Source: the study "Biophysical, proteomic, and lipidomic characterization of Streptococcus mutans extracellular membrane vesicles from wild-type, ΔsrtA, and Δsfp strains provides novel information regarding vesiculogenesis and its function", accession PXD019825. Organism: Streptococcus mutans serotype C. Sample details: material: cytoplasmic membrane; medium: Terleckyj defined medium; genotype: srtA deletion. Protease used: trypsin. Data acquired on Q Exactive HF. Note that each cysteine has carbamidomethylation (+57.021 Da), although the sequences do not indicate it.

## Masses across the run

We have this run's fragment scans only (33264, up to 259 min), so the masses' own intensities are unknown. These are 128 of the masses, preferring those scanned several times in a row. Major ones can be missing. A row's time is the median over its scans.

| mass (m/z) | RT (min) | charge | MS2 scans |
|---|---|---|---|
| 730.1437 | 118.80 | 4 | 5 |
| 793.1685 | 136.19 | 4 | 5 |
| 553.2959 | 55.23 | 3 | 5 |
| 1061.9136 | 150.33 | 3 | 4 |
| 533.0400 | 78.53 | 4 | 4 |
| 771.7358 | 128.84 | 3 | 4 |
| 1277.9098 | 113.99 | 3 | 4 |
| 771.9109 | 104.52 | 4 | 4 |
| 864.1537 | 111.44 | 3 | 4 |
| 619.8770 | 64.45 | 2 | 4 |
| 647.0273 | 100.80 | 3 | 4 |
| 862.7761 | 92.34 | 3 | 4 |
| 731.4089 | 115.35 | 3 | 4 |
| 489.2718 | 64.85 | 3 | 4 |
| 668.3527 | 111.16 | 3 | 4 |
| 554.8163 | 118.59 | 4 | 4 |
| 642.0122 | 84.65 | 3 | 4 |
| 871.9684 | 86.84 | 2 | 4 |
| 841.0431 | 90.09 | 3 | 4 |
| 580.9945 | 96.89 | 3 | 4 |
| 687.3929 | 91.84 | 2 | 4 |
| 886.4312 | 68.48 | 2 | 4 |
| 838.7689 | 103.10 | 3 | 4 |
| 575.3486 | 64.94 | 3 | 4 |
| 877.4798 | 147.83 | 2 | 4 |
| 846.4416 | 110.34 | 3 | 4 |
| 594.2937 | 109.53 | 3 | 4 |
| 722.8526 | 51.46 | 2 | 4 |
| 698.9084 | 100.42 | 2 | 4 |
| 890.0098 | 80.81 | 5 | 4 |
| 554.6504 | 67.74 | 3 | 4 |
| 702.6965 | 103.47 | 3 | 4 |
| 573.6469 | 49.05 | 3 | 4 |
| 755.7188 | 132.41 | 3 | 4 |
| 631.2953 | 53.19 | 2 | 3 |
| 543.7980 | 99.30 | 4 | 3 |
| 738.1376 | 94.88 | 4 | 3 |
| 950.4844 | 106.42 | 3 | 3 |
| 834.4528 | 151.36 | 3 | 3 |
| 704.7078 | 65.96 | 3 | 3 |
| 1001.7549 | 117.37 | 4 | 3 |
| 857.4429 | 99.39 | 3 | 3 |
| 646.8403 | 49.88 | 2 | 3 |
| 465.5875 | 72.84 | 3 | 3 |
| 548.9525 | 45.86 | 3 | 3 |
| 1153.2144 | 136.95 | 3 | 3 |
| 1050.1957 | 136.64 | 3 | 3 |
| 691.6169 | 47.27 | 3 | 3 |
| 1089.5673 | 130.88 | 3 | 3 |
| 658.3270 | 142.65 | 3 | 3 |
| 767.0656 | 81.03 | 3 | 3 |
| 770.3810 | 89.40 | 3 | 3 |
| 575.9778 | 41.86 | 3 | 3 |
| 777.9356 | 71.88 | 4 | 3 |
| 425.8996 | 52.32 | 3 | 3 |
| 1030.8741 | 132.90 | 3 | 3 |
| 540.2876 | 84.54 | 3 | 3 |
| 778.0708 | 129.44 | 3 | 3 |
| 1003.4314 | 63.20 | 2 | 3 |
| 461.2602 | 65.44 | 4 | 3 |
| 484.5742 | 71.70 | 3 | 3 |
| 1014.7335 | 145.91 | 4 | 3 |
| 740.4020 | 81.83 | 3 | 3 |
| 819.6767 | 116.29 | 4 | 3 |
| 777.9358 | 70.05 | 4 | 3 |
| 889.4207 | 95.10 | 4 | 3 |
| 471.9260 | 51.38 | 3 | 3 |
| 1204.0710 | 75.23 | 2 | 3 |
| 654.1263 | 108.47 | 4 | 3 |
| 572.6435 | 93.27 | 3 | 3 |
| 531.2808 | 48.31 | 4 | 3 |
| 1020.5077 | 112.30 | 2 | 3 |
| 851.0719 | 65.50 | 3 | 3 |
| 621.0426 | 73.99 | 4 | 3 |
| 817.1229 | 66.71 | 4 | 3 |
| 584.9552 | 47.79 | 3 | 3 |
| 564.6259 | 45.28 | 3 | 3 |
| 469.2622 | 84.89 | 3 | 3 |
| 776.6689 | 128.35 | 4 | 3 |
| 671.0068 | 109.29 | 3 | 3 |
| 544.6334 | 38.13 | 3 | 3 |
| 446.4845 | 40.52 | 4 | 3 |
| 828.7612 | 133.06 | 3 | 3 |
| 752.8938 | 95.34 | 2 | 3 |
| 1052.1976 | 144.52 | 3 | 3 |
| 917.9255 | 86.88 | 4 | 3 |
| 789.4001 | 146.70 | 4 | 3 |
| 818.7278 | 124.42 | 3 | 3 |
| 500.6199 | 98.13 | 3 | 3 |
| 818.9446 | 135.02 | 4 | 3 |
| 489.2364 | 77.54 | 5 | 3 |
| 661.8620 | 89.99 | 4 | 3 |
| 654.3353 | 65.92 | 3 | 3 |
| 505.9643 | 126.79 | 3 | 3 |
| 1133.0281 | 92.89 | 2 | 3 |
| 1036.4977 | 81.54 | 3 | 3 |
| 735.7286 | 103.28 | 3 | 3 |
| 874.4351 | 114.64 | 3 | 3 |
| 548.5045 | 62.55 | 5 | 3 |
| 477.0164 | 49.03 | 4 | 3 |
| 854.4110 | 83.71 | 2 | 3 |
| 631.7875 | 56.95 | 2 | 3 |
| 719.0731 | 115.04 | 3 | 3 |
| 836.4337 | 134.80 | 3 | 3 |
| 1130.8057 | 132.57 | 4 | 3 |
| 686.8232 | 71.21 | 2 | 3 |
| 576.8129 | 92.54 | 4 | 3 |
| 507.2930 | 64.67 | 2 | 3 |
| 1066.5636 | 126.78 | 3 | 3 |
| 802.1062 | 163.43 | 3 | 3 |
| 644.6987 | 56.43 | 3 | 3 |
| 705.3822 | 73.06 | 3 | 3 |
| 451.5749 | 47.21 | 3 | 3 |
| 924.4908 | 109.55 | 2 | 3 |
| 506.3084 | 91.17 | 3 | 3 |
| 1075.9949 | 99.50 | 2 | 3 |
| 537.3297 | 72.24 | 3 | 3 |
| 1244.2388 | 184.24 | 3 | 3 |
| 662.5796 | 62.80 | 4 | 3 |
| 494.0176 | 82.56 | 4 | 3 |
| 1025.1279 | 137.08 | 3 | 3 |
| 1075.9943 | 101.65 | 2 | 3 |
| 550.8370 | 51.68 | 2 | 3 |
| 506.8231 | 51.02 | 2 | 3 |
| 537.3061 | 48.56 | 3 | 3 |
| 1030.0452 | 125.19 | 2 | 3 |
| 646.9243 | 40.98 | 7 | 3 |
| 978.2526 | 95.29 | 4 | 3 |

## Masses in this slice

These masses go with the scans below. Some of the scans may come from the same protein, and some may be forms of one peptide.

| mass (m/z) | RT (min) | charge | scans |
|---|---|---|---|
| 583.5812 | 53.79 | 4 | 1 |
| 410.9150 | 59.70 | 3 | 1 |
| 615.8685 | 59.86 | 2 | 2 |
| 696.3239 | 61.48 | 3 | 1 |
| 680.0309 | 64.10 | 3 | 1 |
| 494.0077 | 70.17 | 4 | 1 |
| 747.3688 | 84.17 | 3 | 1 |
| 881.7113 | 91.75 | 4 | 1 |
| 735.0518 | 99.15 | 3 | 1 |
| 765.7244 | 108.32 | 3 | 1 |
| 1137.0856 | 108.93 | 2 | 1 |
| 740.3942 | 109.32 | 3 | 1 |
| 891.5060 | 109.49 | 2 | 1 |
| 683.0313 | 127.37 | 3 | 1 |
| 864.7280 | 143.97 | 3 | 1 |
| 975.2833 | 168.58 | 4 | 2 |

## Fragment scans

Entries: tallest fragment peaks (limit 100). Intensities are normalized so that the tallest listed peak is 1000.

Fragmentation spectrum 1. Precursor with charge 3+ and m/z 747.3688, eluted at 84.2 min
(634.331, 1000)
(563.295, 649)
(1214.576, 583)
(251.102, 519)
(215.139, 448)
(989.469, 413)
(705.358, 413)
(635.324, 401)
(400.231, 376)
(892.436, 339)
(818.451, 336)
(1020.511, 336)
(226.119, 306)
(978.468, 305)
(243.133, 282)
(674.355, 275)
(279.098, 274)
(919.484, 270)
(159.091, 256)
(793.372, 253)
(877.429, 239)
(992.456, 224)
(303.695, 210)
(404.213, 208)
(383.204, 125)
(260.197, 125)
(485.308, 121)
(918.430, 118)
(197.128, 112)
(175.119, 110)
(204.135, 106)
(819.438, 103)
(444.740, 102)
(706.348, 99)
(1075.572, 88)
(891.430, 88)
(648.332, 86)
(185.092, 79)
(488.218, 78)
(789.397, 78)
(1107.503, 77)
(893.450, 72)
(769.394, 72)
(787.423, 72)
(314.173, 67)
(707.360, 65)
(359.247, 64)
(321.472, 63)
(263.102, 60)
Assignments: immonium W 159.091, y2 204.135, y4 404.213, y6 648.332, y7 705.358, b7 793.372, y8 891.430, b8 892.436, y9 978.468, b9 1020.511, y10 1107.503
Peptide matches:
#1 KVSEEYGVQLESWGPFAEGK	almost certain
From: Aldo/keto reductase (IGS65_004615, A0AAX1K4W7)

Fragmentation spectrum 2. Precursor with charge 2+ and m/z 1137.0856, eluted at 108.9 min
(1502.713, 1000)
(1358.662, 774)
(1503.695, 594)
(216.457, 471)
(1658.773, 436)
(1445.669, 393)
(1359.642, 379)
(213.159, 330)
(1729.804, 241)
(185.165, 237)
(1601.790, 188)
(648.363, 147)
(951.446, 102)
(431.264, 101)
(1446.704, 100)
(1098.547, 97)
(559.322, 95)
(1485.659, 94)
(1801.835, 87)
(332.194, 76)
Assignments: a2 185.165, b2 213.159, int(IFA) 332.194, int(VIFA) 431.264, y6 648.363, y10 1098.547, y12 1358.662, y13 1445.669, y14-NH3 1485.659, y14 1502.713, y15 1601.790, y16 1658.773
Peptide matches:
#1 IVIFAAGVGSPYFSTDTTSALR	highly likely
From: Uridylate kinase (pyrH, Q8DSY1)

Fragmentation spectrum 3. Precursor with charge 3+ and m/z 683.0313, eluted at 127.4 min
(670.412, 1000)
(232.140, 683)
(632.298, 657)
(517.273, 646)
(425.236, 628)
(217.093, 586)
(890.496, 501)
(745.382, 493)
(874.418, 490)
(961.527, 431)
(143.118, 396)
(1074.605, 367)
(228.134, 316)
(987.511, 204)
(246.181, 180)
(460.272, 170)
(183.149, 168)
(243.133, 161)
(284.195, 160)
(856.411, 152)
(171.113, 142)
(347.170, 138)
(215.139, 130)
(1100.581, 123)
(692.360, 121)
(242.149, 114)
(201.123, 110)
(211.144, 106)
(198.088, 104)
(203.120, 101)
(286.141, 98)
Assignments: a2 143.118, b2 171.113, int(IE-CO) 215.139, b3 228.134, y2 232.140, int(IE) 243.133, int(IVA) 284.195, int(LDG) 286.141, y3 347.170, y5 517.273, y6 632.298, y7 745.382, y8-H2O 856.411, y8 874.418, y9 987.511
Peptide matches:
#1 LGGIVAGCAFLIELDGLDGR picked at isotope +1	highly likely
From: Adenine phosphoribosyltransferase (apt, Q8DT95)

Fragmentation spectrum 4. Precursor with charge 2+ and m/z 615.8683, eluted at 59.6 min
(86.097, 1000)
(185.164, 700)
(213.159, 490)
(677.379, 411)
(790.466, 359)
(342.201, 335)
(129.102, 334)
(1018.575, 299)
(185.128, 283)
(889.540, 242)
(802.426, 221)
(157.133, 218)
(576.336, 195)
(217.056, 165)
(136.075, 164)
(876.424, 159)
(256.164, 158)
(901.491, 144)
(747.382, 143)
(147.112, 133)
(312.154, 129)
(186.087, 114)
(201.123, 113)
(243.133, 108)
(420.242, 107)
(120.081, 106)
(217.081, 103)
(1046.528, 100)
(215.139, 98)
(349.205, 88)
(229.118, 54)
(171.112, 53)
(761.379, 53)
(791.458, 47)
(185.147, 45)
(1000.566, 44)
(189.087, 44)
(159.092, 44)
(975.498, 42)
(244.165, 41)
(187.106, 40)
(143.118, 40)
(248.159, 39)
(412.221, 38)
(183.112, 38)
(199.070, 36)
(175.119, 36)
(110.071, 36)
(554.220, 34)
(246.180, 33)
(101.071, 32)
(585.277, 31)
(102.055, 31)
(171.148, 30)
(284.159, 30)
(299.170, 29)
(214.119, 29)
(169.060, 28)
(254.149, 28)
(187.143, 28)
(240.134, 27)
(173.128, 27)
Assignments: immonium L/I 86.097, immonium E 102.055, y1-H2O 129.102, int(VA-CO) 143.118, y1 147.112, int(VA) 171.112, a2 185.164, int(IT-CO) 187.143, int(EV-CO) 201.123, b2 213.159, int(IT) 215.139, int(EV) 229.118, int(LE) 243.133, y2 248.159, b3 342.201, y3 349.205, y4 420.242, y6 576.336, y7 677.379, y8 790.466, y9 889.540, y10-H2O 1000.566, y10 1018.575
Peptide matches:
#1 VLEVITGVATTK	almost certain
From: Asp23/Gls24 family envelope stress response protein (IGS65_009225, A0AAX1K5B7)

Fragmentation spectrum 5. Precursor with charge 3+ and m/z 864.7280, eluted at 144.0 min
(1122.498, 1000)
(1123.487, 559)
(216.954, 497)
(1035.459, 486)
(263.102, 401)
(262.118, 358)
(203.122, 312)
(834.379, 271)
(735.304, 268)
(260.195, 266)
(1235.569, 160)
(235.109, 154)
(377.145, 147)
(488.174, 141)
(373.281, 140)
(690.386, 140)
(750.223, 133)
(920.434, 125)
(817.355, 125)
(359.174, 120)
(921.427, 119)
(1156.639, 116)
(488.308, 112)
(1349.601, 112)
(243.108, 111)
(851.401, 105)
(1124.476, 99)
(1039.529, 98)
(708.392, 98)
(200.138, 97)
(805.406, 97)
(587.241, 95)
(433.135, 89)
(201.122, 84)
Assignments: int(LS) 201.122, a2 203.122, int(FD-CO) 235.109, int(QN) 243.108, y2 260.195, int(NF) 262.118, int(FD) 263.102, b3 359.174, y3 373.281, int(NFD) 377.145, int(DDMA) 433.135, y4 488.308, y6 690.386, b6 735.304, y7 805.406, b7-NH3 817.355, b7 834.379, y8 920.434, y9 1035.459, y10 1122.498, y11 1235.569, y12 1349.601
Peptide matches:
#1 MVQNFDVFDFNLSDDDMADILK	almost certain
From: Aldo/keto reductase (IGS65_004615, A0AAX1K4W7)

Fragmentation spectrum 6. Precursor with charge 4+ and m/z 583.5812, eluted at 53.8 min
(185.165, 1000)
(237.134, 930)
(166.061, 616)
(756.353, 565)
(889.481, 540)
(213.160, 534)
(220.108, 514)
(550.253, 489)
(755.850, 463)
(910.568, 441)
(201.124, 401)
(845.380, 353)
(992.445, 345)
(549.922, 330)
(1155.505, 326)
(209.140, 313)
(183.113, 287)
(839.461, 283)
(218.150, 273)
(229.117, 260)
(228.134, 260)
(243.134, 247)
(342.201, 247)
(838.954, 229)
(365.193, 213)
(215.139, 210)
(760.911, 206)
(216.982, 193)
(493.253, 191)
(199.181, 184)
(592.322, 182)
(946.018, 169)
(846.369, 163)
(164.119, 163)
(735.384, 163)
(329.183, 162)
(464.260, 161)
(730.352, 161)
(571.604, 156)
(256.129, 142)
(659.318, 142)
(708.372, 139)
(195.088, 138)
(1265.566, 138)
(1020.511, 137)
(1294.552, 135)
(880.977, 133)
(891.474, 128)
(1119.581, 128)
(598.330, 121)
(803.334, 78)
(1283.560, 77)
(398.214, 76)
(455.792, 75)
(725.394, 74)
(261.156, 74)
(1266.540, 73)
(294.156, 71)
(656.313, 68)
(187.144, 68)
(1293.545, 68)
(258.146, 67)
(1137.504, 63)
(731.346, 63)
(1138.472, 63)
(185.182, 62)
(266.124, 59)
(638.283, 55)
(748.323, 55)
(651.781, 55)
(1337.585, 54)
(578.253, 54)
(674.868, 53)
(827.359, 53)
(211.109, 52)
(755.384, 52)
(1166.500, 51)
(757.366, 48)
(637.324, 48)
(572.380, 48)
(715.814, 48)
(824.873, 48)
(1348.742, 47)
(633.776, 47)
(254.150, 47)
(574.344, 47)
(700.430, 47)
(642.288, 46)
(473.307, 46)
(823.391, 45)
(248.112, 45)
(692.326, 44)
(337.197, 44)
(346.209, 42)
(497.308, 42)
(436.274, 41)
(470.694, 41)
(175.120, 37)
Against scan 4, this peptide measures about 1100.57 Da heavier. The peaks in common include that scan's b2 and b3. Moved by the same mass: scan 4's y2 to 1348.742 (y12 here).
Assignments: a2 185.165, b2 213.160, int(GVA) 228.134, int(TGV) 258.146, y2 261.156, int(GVH) 294.156, int(TGVA) 329.183, b3 342.201, int(LHN) 365.193, y3 398.214, y5 598.330, y12^2 674.868, y13^2 725.394, y6 735.384, y14^2 760.911, y16^2 838.954, y16^2 M+1 839.461, y17-NH3^2 880.977, y17^2 889.481, y8 891.474, y18^2 946.018, y9 1020.511, y10 1119.581, y12 1348.742
Peptide matches:
#1 VLEVITGVATTKVEGVHSLHNK	almost certain
From: Asp23/Gls24 family envelope stress response protein (IGS65_009225, A0AAX1K5B7)

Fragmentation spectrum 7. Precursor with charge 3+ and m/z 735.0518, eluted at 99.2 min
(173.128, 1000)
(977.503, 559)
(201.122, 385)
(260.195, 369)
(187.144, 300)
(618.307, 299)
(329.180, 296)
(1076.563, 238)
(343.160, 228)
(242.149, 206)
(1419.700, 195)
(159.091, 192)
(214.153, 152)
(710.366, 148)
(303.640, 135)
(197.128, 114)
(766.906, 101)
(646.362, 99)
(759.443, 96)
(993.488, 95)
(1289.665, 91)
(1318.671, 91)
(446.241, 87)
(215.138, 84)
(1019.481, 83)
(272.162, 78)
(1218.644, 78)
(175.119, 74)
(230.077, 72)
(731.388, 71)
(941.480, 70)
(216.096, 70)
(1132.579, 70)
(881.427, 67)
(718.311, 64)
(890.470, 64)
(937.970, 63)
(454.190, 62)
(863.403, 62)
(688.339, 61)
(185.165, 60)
Assignments: a2 173.128, int(LT-CO) 187.144, int(LT-H2O) 197.128, b2 201.122, int(IQ-CO) 214.153, int(LT) 215.138, int(TN) 216.096, int(ND) 230.077, int(IQ) 242.149, y2 260.195, b3 329.180, int(LND) 343.160, y5 646.362, y12^2 710.366, y6 759.443, y13^2 766.906, y15^2 881.427, y7 890.470, y16^2 937.970, y8 977.503, y17-NH3^2 993.488, y9 1076.563, y11 1318.671, y12 1419.700
Peptide matches:
#1 SIQLNDLTNQVSMIRDDLK	almost certain
From: GIY-YIG domain-containing protein (SMU_621c, Q8DV84)

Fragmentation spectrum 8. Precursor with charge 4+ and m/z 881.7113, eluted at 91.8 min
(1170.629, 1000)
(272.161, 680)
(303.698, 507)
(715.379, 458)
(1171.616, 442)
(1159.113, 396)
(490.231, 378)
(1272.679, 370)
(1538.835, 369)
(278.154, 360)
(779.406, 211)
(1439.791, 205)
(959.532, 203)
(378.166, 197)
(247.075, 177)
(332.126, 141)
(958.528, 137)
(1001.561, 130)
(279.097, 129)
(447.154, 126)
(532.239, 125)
Assignments: int(DM) 247.075, b3 272.161, y2 278.154, int(YD) 279.097, int(MAE) 332.126, int(VYD) 378.166, int(DMAE) 447.154, y4 490.231, b5-H2O 532.239, y6 715.379, y18^2 1001.561, y21^2 1159.113, y10 1170.629, y23^2 1272.679, y13 1439.791, y14 1538.835
Peptide matches:
#1 TAVYDMAEVNLSEVNIHVVGIVPEKTPKPDMK	highly likely
From: Asp23/Gls24 family envelope stress response protein (IGS65_009225, A0AAX1K5B7)

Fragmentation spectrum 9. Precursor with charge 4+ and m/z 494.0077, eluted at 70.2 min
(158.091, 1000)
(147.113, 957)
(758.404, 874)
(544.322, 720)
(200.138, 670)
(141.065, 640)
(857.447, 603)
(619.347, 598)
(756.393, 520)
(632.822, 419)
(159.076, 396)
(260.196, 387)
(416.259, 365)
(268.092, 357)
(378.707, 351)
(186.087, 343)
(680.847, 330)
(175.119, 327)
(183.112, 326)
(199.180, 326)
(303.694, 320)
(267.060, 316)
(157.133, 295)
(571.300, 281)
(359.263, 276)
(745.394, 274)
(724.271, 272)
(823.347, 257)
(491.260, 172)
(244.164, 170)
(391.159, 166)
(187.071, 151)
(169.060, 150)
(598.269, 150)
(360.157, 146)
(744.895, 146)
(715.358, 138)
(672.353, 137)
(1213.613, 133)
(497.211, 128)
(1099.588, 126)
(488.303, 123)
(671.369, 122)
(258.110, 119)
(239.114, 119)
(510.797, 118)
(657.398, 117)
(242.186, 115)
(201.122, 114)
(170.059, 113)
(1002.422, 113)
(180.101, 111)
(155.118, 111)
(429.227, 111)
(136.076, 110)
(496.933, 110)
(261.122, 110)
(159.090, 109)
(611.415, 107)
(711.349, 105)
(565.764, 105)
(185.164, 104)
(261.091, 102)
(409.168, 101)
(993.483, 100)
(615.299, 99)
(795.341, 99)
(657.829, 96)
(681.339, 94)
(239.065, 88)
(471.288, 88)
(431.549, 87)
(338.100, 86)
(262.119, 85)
Assignments: y1 147.113, a2 158.091, b2-NH3 169.060, b2 186.087, y2-H2O 242.186, int(ADA) 258.110, y2 260.196, y3 359.263, int(MEV) 360.157, y6^2 378.707, int(FNE) 391.159, y7^2 429.227, y4 488.303, y12^3 496.933, y5 619.347, y11^2 680.847, y12^2 744.895, y6 756.393, y7 857.447, y9 1099.588, y10 1213.613
Peptide matches:
#1 NADAIKFNELTHMEVLK	almost certain
From: Uridylate kinase (pyrH, Q8DSY1)

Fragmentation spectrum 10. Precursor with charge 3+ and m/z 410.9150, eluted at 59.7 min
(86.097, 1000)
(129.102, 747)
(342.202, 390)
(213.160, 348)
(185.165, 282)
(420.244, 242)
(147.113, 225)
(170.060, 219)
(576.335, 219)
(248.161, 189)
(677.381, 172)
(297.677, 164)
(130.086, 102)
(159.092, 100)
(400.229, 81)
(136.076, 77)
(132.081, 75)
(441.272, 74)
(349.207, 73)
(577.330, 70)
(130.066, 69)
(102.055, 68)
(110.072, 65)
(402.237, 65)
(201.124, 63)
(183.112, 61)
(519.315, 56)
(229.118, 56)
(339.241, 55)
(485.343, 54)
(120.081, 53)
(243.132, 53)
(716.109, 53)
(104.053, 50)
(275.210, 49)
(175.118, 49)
Same neutral mass as scan 4, at another charge and at about the same time. Shared peaks include scan 4's b2, b3, y1, y2, y3, y4, y6 and y7.
Assignments: immonium L/I 86.097, immonium E 102.055, y1-H2O 129.102, y1-NH3 130.086, y1 147.113, a2 185.165, int(EV-CO) 201.124, b2 213.160, int(EV) 229.118, int(LE) 243.132, y2 248.161, b3 342.202, y3 349.207, y4-H2O 402.237, y4 420.244, b4 441.272, y5 519.315, y6 576.335, y7 677.381
Peptide matches:
#1 VLEVITGVATTK	almost certain
From: Asp23/Gls24 family envelope stress response protein (IGS65_009225, A0AAX1K5B7)

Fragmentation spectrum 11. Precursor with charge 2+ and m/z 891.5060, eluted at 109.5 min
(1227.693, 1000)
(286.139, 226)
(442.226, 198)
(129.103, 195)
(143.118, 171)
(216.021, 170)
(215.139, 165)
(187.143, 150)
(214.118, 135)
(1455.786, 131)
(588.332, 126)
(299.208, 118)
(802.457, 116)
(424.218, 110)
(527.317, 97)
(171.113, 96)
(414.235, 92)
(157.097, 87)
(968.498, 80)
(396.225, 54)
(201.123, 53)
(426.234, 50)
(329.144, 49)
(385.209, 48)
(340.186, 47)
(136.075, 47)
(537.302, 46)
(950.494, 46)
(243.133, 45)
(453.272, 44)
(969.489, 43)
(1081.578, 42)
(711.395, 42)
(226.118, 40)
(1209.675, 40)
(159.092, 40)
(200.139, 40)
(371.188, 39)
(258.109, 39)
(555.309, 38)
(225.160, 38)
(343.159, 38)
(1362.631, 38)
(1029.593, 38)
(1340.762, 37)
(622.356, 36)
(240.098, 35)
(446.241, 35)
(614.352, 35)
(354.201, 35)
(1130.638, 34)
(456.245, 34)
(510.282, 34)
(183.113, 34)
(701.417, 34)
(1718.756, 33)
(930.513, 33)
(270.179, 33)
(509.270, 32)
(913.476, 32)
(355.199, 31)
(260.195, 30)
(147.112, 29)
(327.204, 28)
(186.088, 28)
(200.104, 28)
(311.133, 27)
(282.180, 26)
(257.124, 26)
Assignments: a2 129.103, int(GI-CO) 143.118, y1 147.112, b2 157.097, int(GI) 171.113, int(TV-H2O) 183.113, int(TI-CO) 187.143, int(AQ) 200.104, int(TV) 201.123, b3 214.118, int(TI) 215.139, int(QE-H2O) 240.098, int(EI) 243.133, int(QE) 258.109, y2 260.195, int(VGI) 270.179, int(GID) 286.139, a4 299.208, int(AQE-H2O) 311.133, b4 327.204, int(AQE) 329.144, int(QEI) 371.188, int(VGID) 385.209, a5 414.235, b5-H2O 424.218, int(PTVQ) 426.234, b5 442.226, a6 527.317, b6-H2O 537.302, b6 555.309, y5 588.332, y11^2 614.352, y6 701.417, y7 802.457, y8-NH3 913.476, y8 930.513, y9 1029.593, b11 1081.578, y10 1130.638, y11-H2O 1209.675, y11 1227.693, y12 1340.762, y13 1455.786
Peptide matches:
#1 GVGIDIPTVQTIAQEIK	almost certain
From: Uridylate kinase (pyrH, Q8DSY1)

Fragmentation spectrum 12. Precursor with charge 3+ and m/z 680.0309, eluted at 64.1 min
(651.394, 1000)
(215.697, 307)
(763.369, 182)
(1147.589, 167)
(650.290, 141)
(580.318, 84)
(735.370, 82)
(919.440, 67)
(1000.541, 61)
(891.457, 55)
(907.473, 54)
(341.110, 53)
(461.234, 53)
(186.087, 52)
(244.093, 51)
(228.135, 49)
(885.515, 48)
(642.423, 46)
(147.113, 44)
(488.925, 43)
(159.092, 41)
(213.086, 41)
Assignments: int(ADG) 244.093, y6 642.423, b6 650.290, a7 735.370, b7 763.369, y8 885.515, b8 891.457, y9 1000.541, y10 1147.589
Peptide matches:
#1 RADGSYIKFDENAAVIIR	highly likely
From: Large ribosomal subunit protein uL14 (rplN, Q8DS23)

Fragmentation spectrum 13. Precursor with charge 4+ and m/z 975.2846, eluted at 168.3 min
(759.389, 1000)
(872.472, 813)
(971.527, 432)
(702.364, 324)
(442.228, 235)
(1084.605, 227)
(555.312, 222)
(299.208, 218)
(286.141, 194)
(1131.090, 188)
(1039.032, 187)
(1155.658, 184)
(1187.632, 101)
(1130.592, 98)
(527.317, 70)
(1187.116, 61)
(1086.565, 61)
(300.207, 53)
Assignments: int(GID) 286.141, b5 442.228, a6 527.317, b6 555.312, y6 702.364, y7 759.389, y8 872.472, y9 971.527, y11 1155.658
Peptide matches:
#1 GVGIDIPTVQTIAQEIKEVHDSGIEIALVIGGGNLWR	about even
From: Uridylate kinase (pyrH, Q8DSY1), if the peptide is right

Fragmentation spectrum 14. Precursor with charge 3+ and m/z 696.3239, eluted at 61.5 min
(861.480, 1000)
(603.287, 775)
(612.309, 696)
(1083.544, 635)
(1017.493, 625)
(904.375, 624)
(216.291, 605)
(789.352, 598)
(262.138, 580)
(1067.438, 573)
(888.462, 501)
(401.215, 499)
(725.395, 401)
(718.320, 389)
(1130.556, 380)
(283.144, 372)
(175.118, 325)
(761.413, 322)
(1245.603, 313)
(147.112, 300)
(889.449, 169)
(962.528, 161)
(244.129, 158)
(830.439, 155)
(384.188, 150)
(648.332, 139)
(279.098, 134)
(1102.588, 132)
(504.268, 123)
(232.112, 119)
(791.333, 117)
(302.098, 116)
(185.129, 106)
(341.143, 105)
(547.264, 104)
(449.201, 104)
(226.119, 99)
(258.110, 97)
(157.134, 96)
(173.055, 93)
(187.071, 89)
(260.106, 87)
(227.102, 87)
Assignments: a2 157.134, y1 175.118, b2 185.129, int(DAD) 302.098, y3-NH3 384.188, y3 401.215, int(GDYI) 449.201, y5 603.287, b6 648.332, y6 718.320, b7 761.413, y7 789.352, y8 904.375, y9 1067.438
Peptide matches:
#1 IAKGDYICVYDADAMPER	almost certain
From: Glycosyltransferase family 2 protein (IGS65_001475, A0AAX1K335)

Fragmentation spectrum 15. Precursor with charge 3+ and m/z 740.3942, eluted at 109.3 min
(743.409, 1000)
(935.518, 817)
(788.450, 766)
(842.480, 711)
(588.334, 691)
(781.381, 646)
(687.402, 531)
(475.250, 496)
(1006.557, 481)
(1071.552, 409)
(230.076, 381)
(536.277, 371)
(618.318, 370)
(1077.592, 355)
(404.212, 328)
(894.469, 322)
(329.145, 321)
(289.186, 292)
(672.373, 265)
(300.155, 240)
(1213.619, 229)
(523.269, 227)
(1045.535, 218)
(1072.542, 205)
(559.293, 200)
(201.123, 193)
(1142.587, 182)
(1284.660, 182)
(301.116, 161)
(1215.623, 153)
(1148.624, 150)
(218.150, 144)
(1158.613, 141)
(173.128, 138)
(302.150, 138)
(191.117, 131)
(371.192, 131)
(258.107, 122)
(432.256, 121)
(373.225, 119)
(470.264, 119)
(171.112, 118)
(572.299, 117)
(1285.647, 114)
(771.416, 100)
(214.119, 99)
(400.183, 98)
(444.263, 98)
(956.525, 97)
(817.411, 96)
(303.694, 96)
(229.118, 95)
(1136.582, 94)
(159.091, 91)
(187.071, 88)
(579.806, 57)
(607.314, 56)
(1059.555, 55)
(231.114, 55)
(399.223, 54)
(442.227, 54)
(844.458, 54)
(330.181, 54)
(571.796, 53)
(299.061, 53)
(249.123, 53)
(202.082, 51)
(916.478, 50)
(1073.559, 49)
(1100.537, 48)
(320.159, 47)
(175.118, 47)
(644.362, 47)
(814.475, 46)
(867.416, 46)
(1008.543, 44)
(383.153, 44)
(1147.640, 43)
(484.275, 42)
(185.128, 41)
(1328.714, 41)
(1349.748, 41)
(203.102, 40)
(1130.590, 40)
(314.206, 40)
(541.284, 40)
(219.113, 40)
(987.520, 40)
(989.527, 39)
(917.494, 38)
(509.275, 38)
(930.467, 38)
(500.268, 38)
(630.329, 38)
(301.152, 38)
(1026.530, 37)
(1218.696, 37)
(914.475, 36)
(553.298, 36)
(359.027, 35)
Assignments: int(AV) 171.112, int(LA) 185.128, int(AD) 187.071, int(AF-CO) 191.117, y2-NH3 201.123, int(ND-CO) 202.082, b4-NH3^2 214.119, y2 218.150, int(AF) 219.113, int(DL) 229.118, int(ND) 230.076, int(FT-H2O) 231.114, int(FT) 249.123, int(DAA) 258.107, y3 289.186, int(LAD) 300.155, int(NDA) 301.116, int(AFT-H2O) 302.150, int(TVL) 314.206, int(AFT) 320.159, int(VND) 329.145, int(ADLA) 371.192, b3 373.225, int(DLAV) 399.223, int(AVND) 400.183, y4 404.212, b4 444.263, y5 475.250, b10^2 536.277, b5-H2O 541.284, b5 559.293, b11^2 571.796, y6 588.334, b12^2 607.314, b6 672.373, y7 687.402, b7 743.409, y8-NH3 771.416, y8 788.450, b8 842.480, y9 935.518, b9 956.525, y10-NH3 989.527, y10 1006.557, b10 1071.552, y11 1077.592, b11 1142.587, y12 1148.624, b12 1213.619, b13 1284.660
Peptide matches:
#1 KMLADLAVNDAAAFTVLADAAK	almost certain
From: Large ribosomal subunit protein bL20 (rplT, Q8DV20)

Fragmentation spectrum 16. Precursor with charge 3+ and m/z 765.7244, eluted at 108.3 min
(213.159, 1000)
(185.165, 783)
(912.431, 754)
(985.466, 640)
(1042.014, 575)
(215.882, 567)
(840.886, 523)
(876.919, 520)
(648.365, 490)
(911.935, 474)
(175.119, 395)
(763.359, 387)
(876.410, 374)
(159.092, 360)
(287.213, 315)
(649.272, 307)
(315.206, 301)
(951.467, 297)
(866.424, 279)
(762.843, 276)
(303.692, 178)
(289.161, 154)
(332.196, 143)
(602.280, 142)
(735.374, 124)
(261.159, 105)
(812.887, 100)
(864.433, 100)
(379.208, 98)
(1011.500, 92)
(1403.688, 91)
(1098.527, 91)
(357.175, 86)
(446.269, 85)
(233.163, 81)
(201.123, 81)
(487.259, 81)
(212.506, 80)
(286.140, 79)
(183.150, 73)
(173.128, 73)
Assignments: nothing assigned
Peptide matches: unidentified

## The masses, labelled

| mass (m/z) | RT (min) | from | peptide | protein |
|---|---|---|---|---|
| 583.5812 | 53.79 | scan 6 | VLEVITGVATTKVEGVHSLHNK | Asp23/Gls24 family envelope stress response protein (A0AAX1K5B7) |
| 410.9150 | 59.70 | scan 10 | VLEVITGVATTK | Asp23/Gls24 family envelope stress response protein (A0AAX1K5B7) |
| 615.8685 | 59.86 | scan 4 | VLEVITGVATTK | Asp23/Gls24 family envelope stress response protein (A0AAX1K5B7) |
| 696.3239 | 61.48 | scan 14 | IAKGDYICVYDADAMPER | Glycosyltransferase family 2 protein (A0AAX1K335) |
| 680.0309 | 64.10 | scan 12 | RADGSYIKFDENAAVIIR | rplN |
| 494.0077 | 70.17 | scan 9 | NADAIKFNELTHMEVLK | pyrH |
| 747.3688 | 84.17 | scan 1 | KVSEEYGVQLESWGPFAEGK | Aldo/keto reductase (A0AAX1K4W7) |
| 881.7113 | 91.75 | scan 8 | TAVYDMAEVNLSEVNIHVVGIVPEKTPKPDMK | Asp23/Gls24 family envelope stress response protein (A0AAX1K5B7) |
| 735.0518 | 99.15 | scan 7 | SIQLNDLTNQVSMIRDDLK | GIY-YIG domain-containing protein (Q8DV84) |
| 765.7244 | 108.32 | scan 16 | unknown | - |
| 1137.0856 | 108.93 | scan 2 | IVIFAAGVGSPYFSTDTTSALR | pyrH |
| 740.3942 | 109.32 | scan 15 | KMLADLAVNDAAAFTVLADAAK | rplT |
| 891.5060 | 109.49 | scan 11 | GVGIDIPTVQTIAQEIK | pyrH |
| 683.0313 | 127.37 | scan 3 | LGGIVAGCAFLIELDGLDGR picked at isotope +1 | apt |
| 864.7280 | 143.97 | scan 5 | MVQNFDVFDFNLSDDDMADILK | Aldo/keto reductase (A0AAX1K4W7) |
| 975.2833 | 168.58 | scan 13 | GVGIDIPTVQTIAQEIKEVHDSGIEIALVIGGGNLWR (uncertain) | pyrH, if the peptide is right |

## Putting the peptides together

- Scans 1 and 5: 2 peptides of Aldo/keto reductase (IGS65_004615, A0AAX1K4W7). These scans cover residues 160-179 and 224-245 of its 269 residues.
- Scans 2, 9 and 11: 3 peptides of Uridylate kinase (pyrH, Q8DSY1). These scans cover residues 23-39, 128-149 and 176-192 of its 245 residues. Scan 13 may belong here too.
- Scans 4, 6, 8 and 10: 3 peptides of Asp23/Gls24 family envelope stress response protein (IGS65_009225, A0AAX1K5B7). These scans cover residues 15-36 and 88-119 of its 129 residues.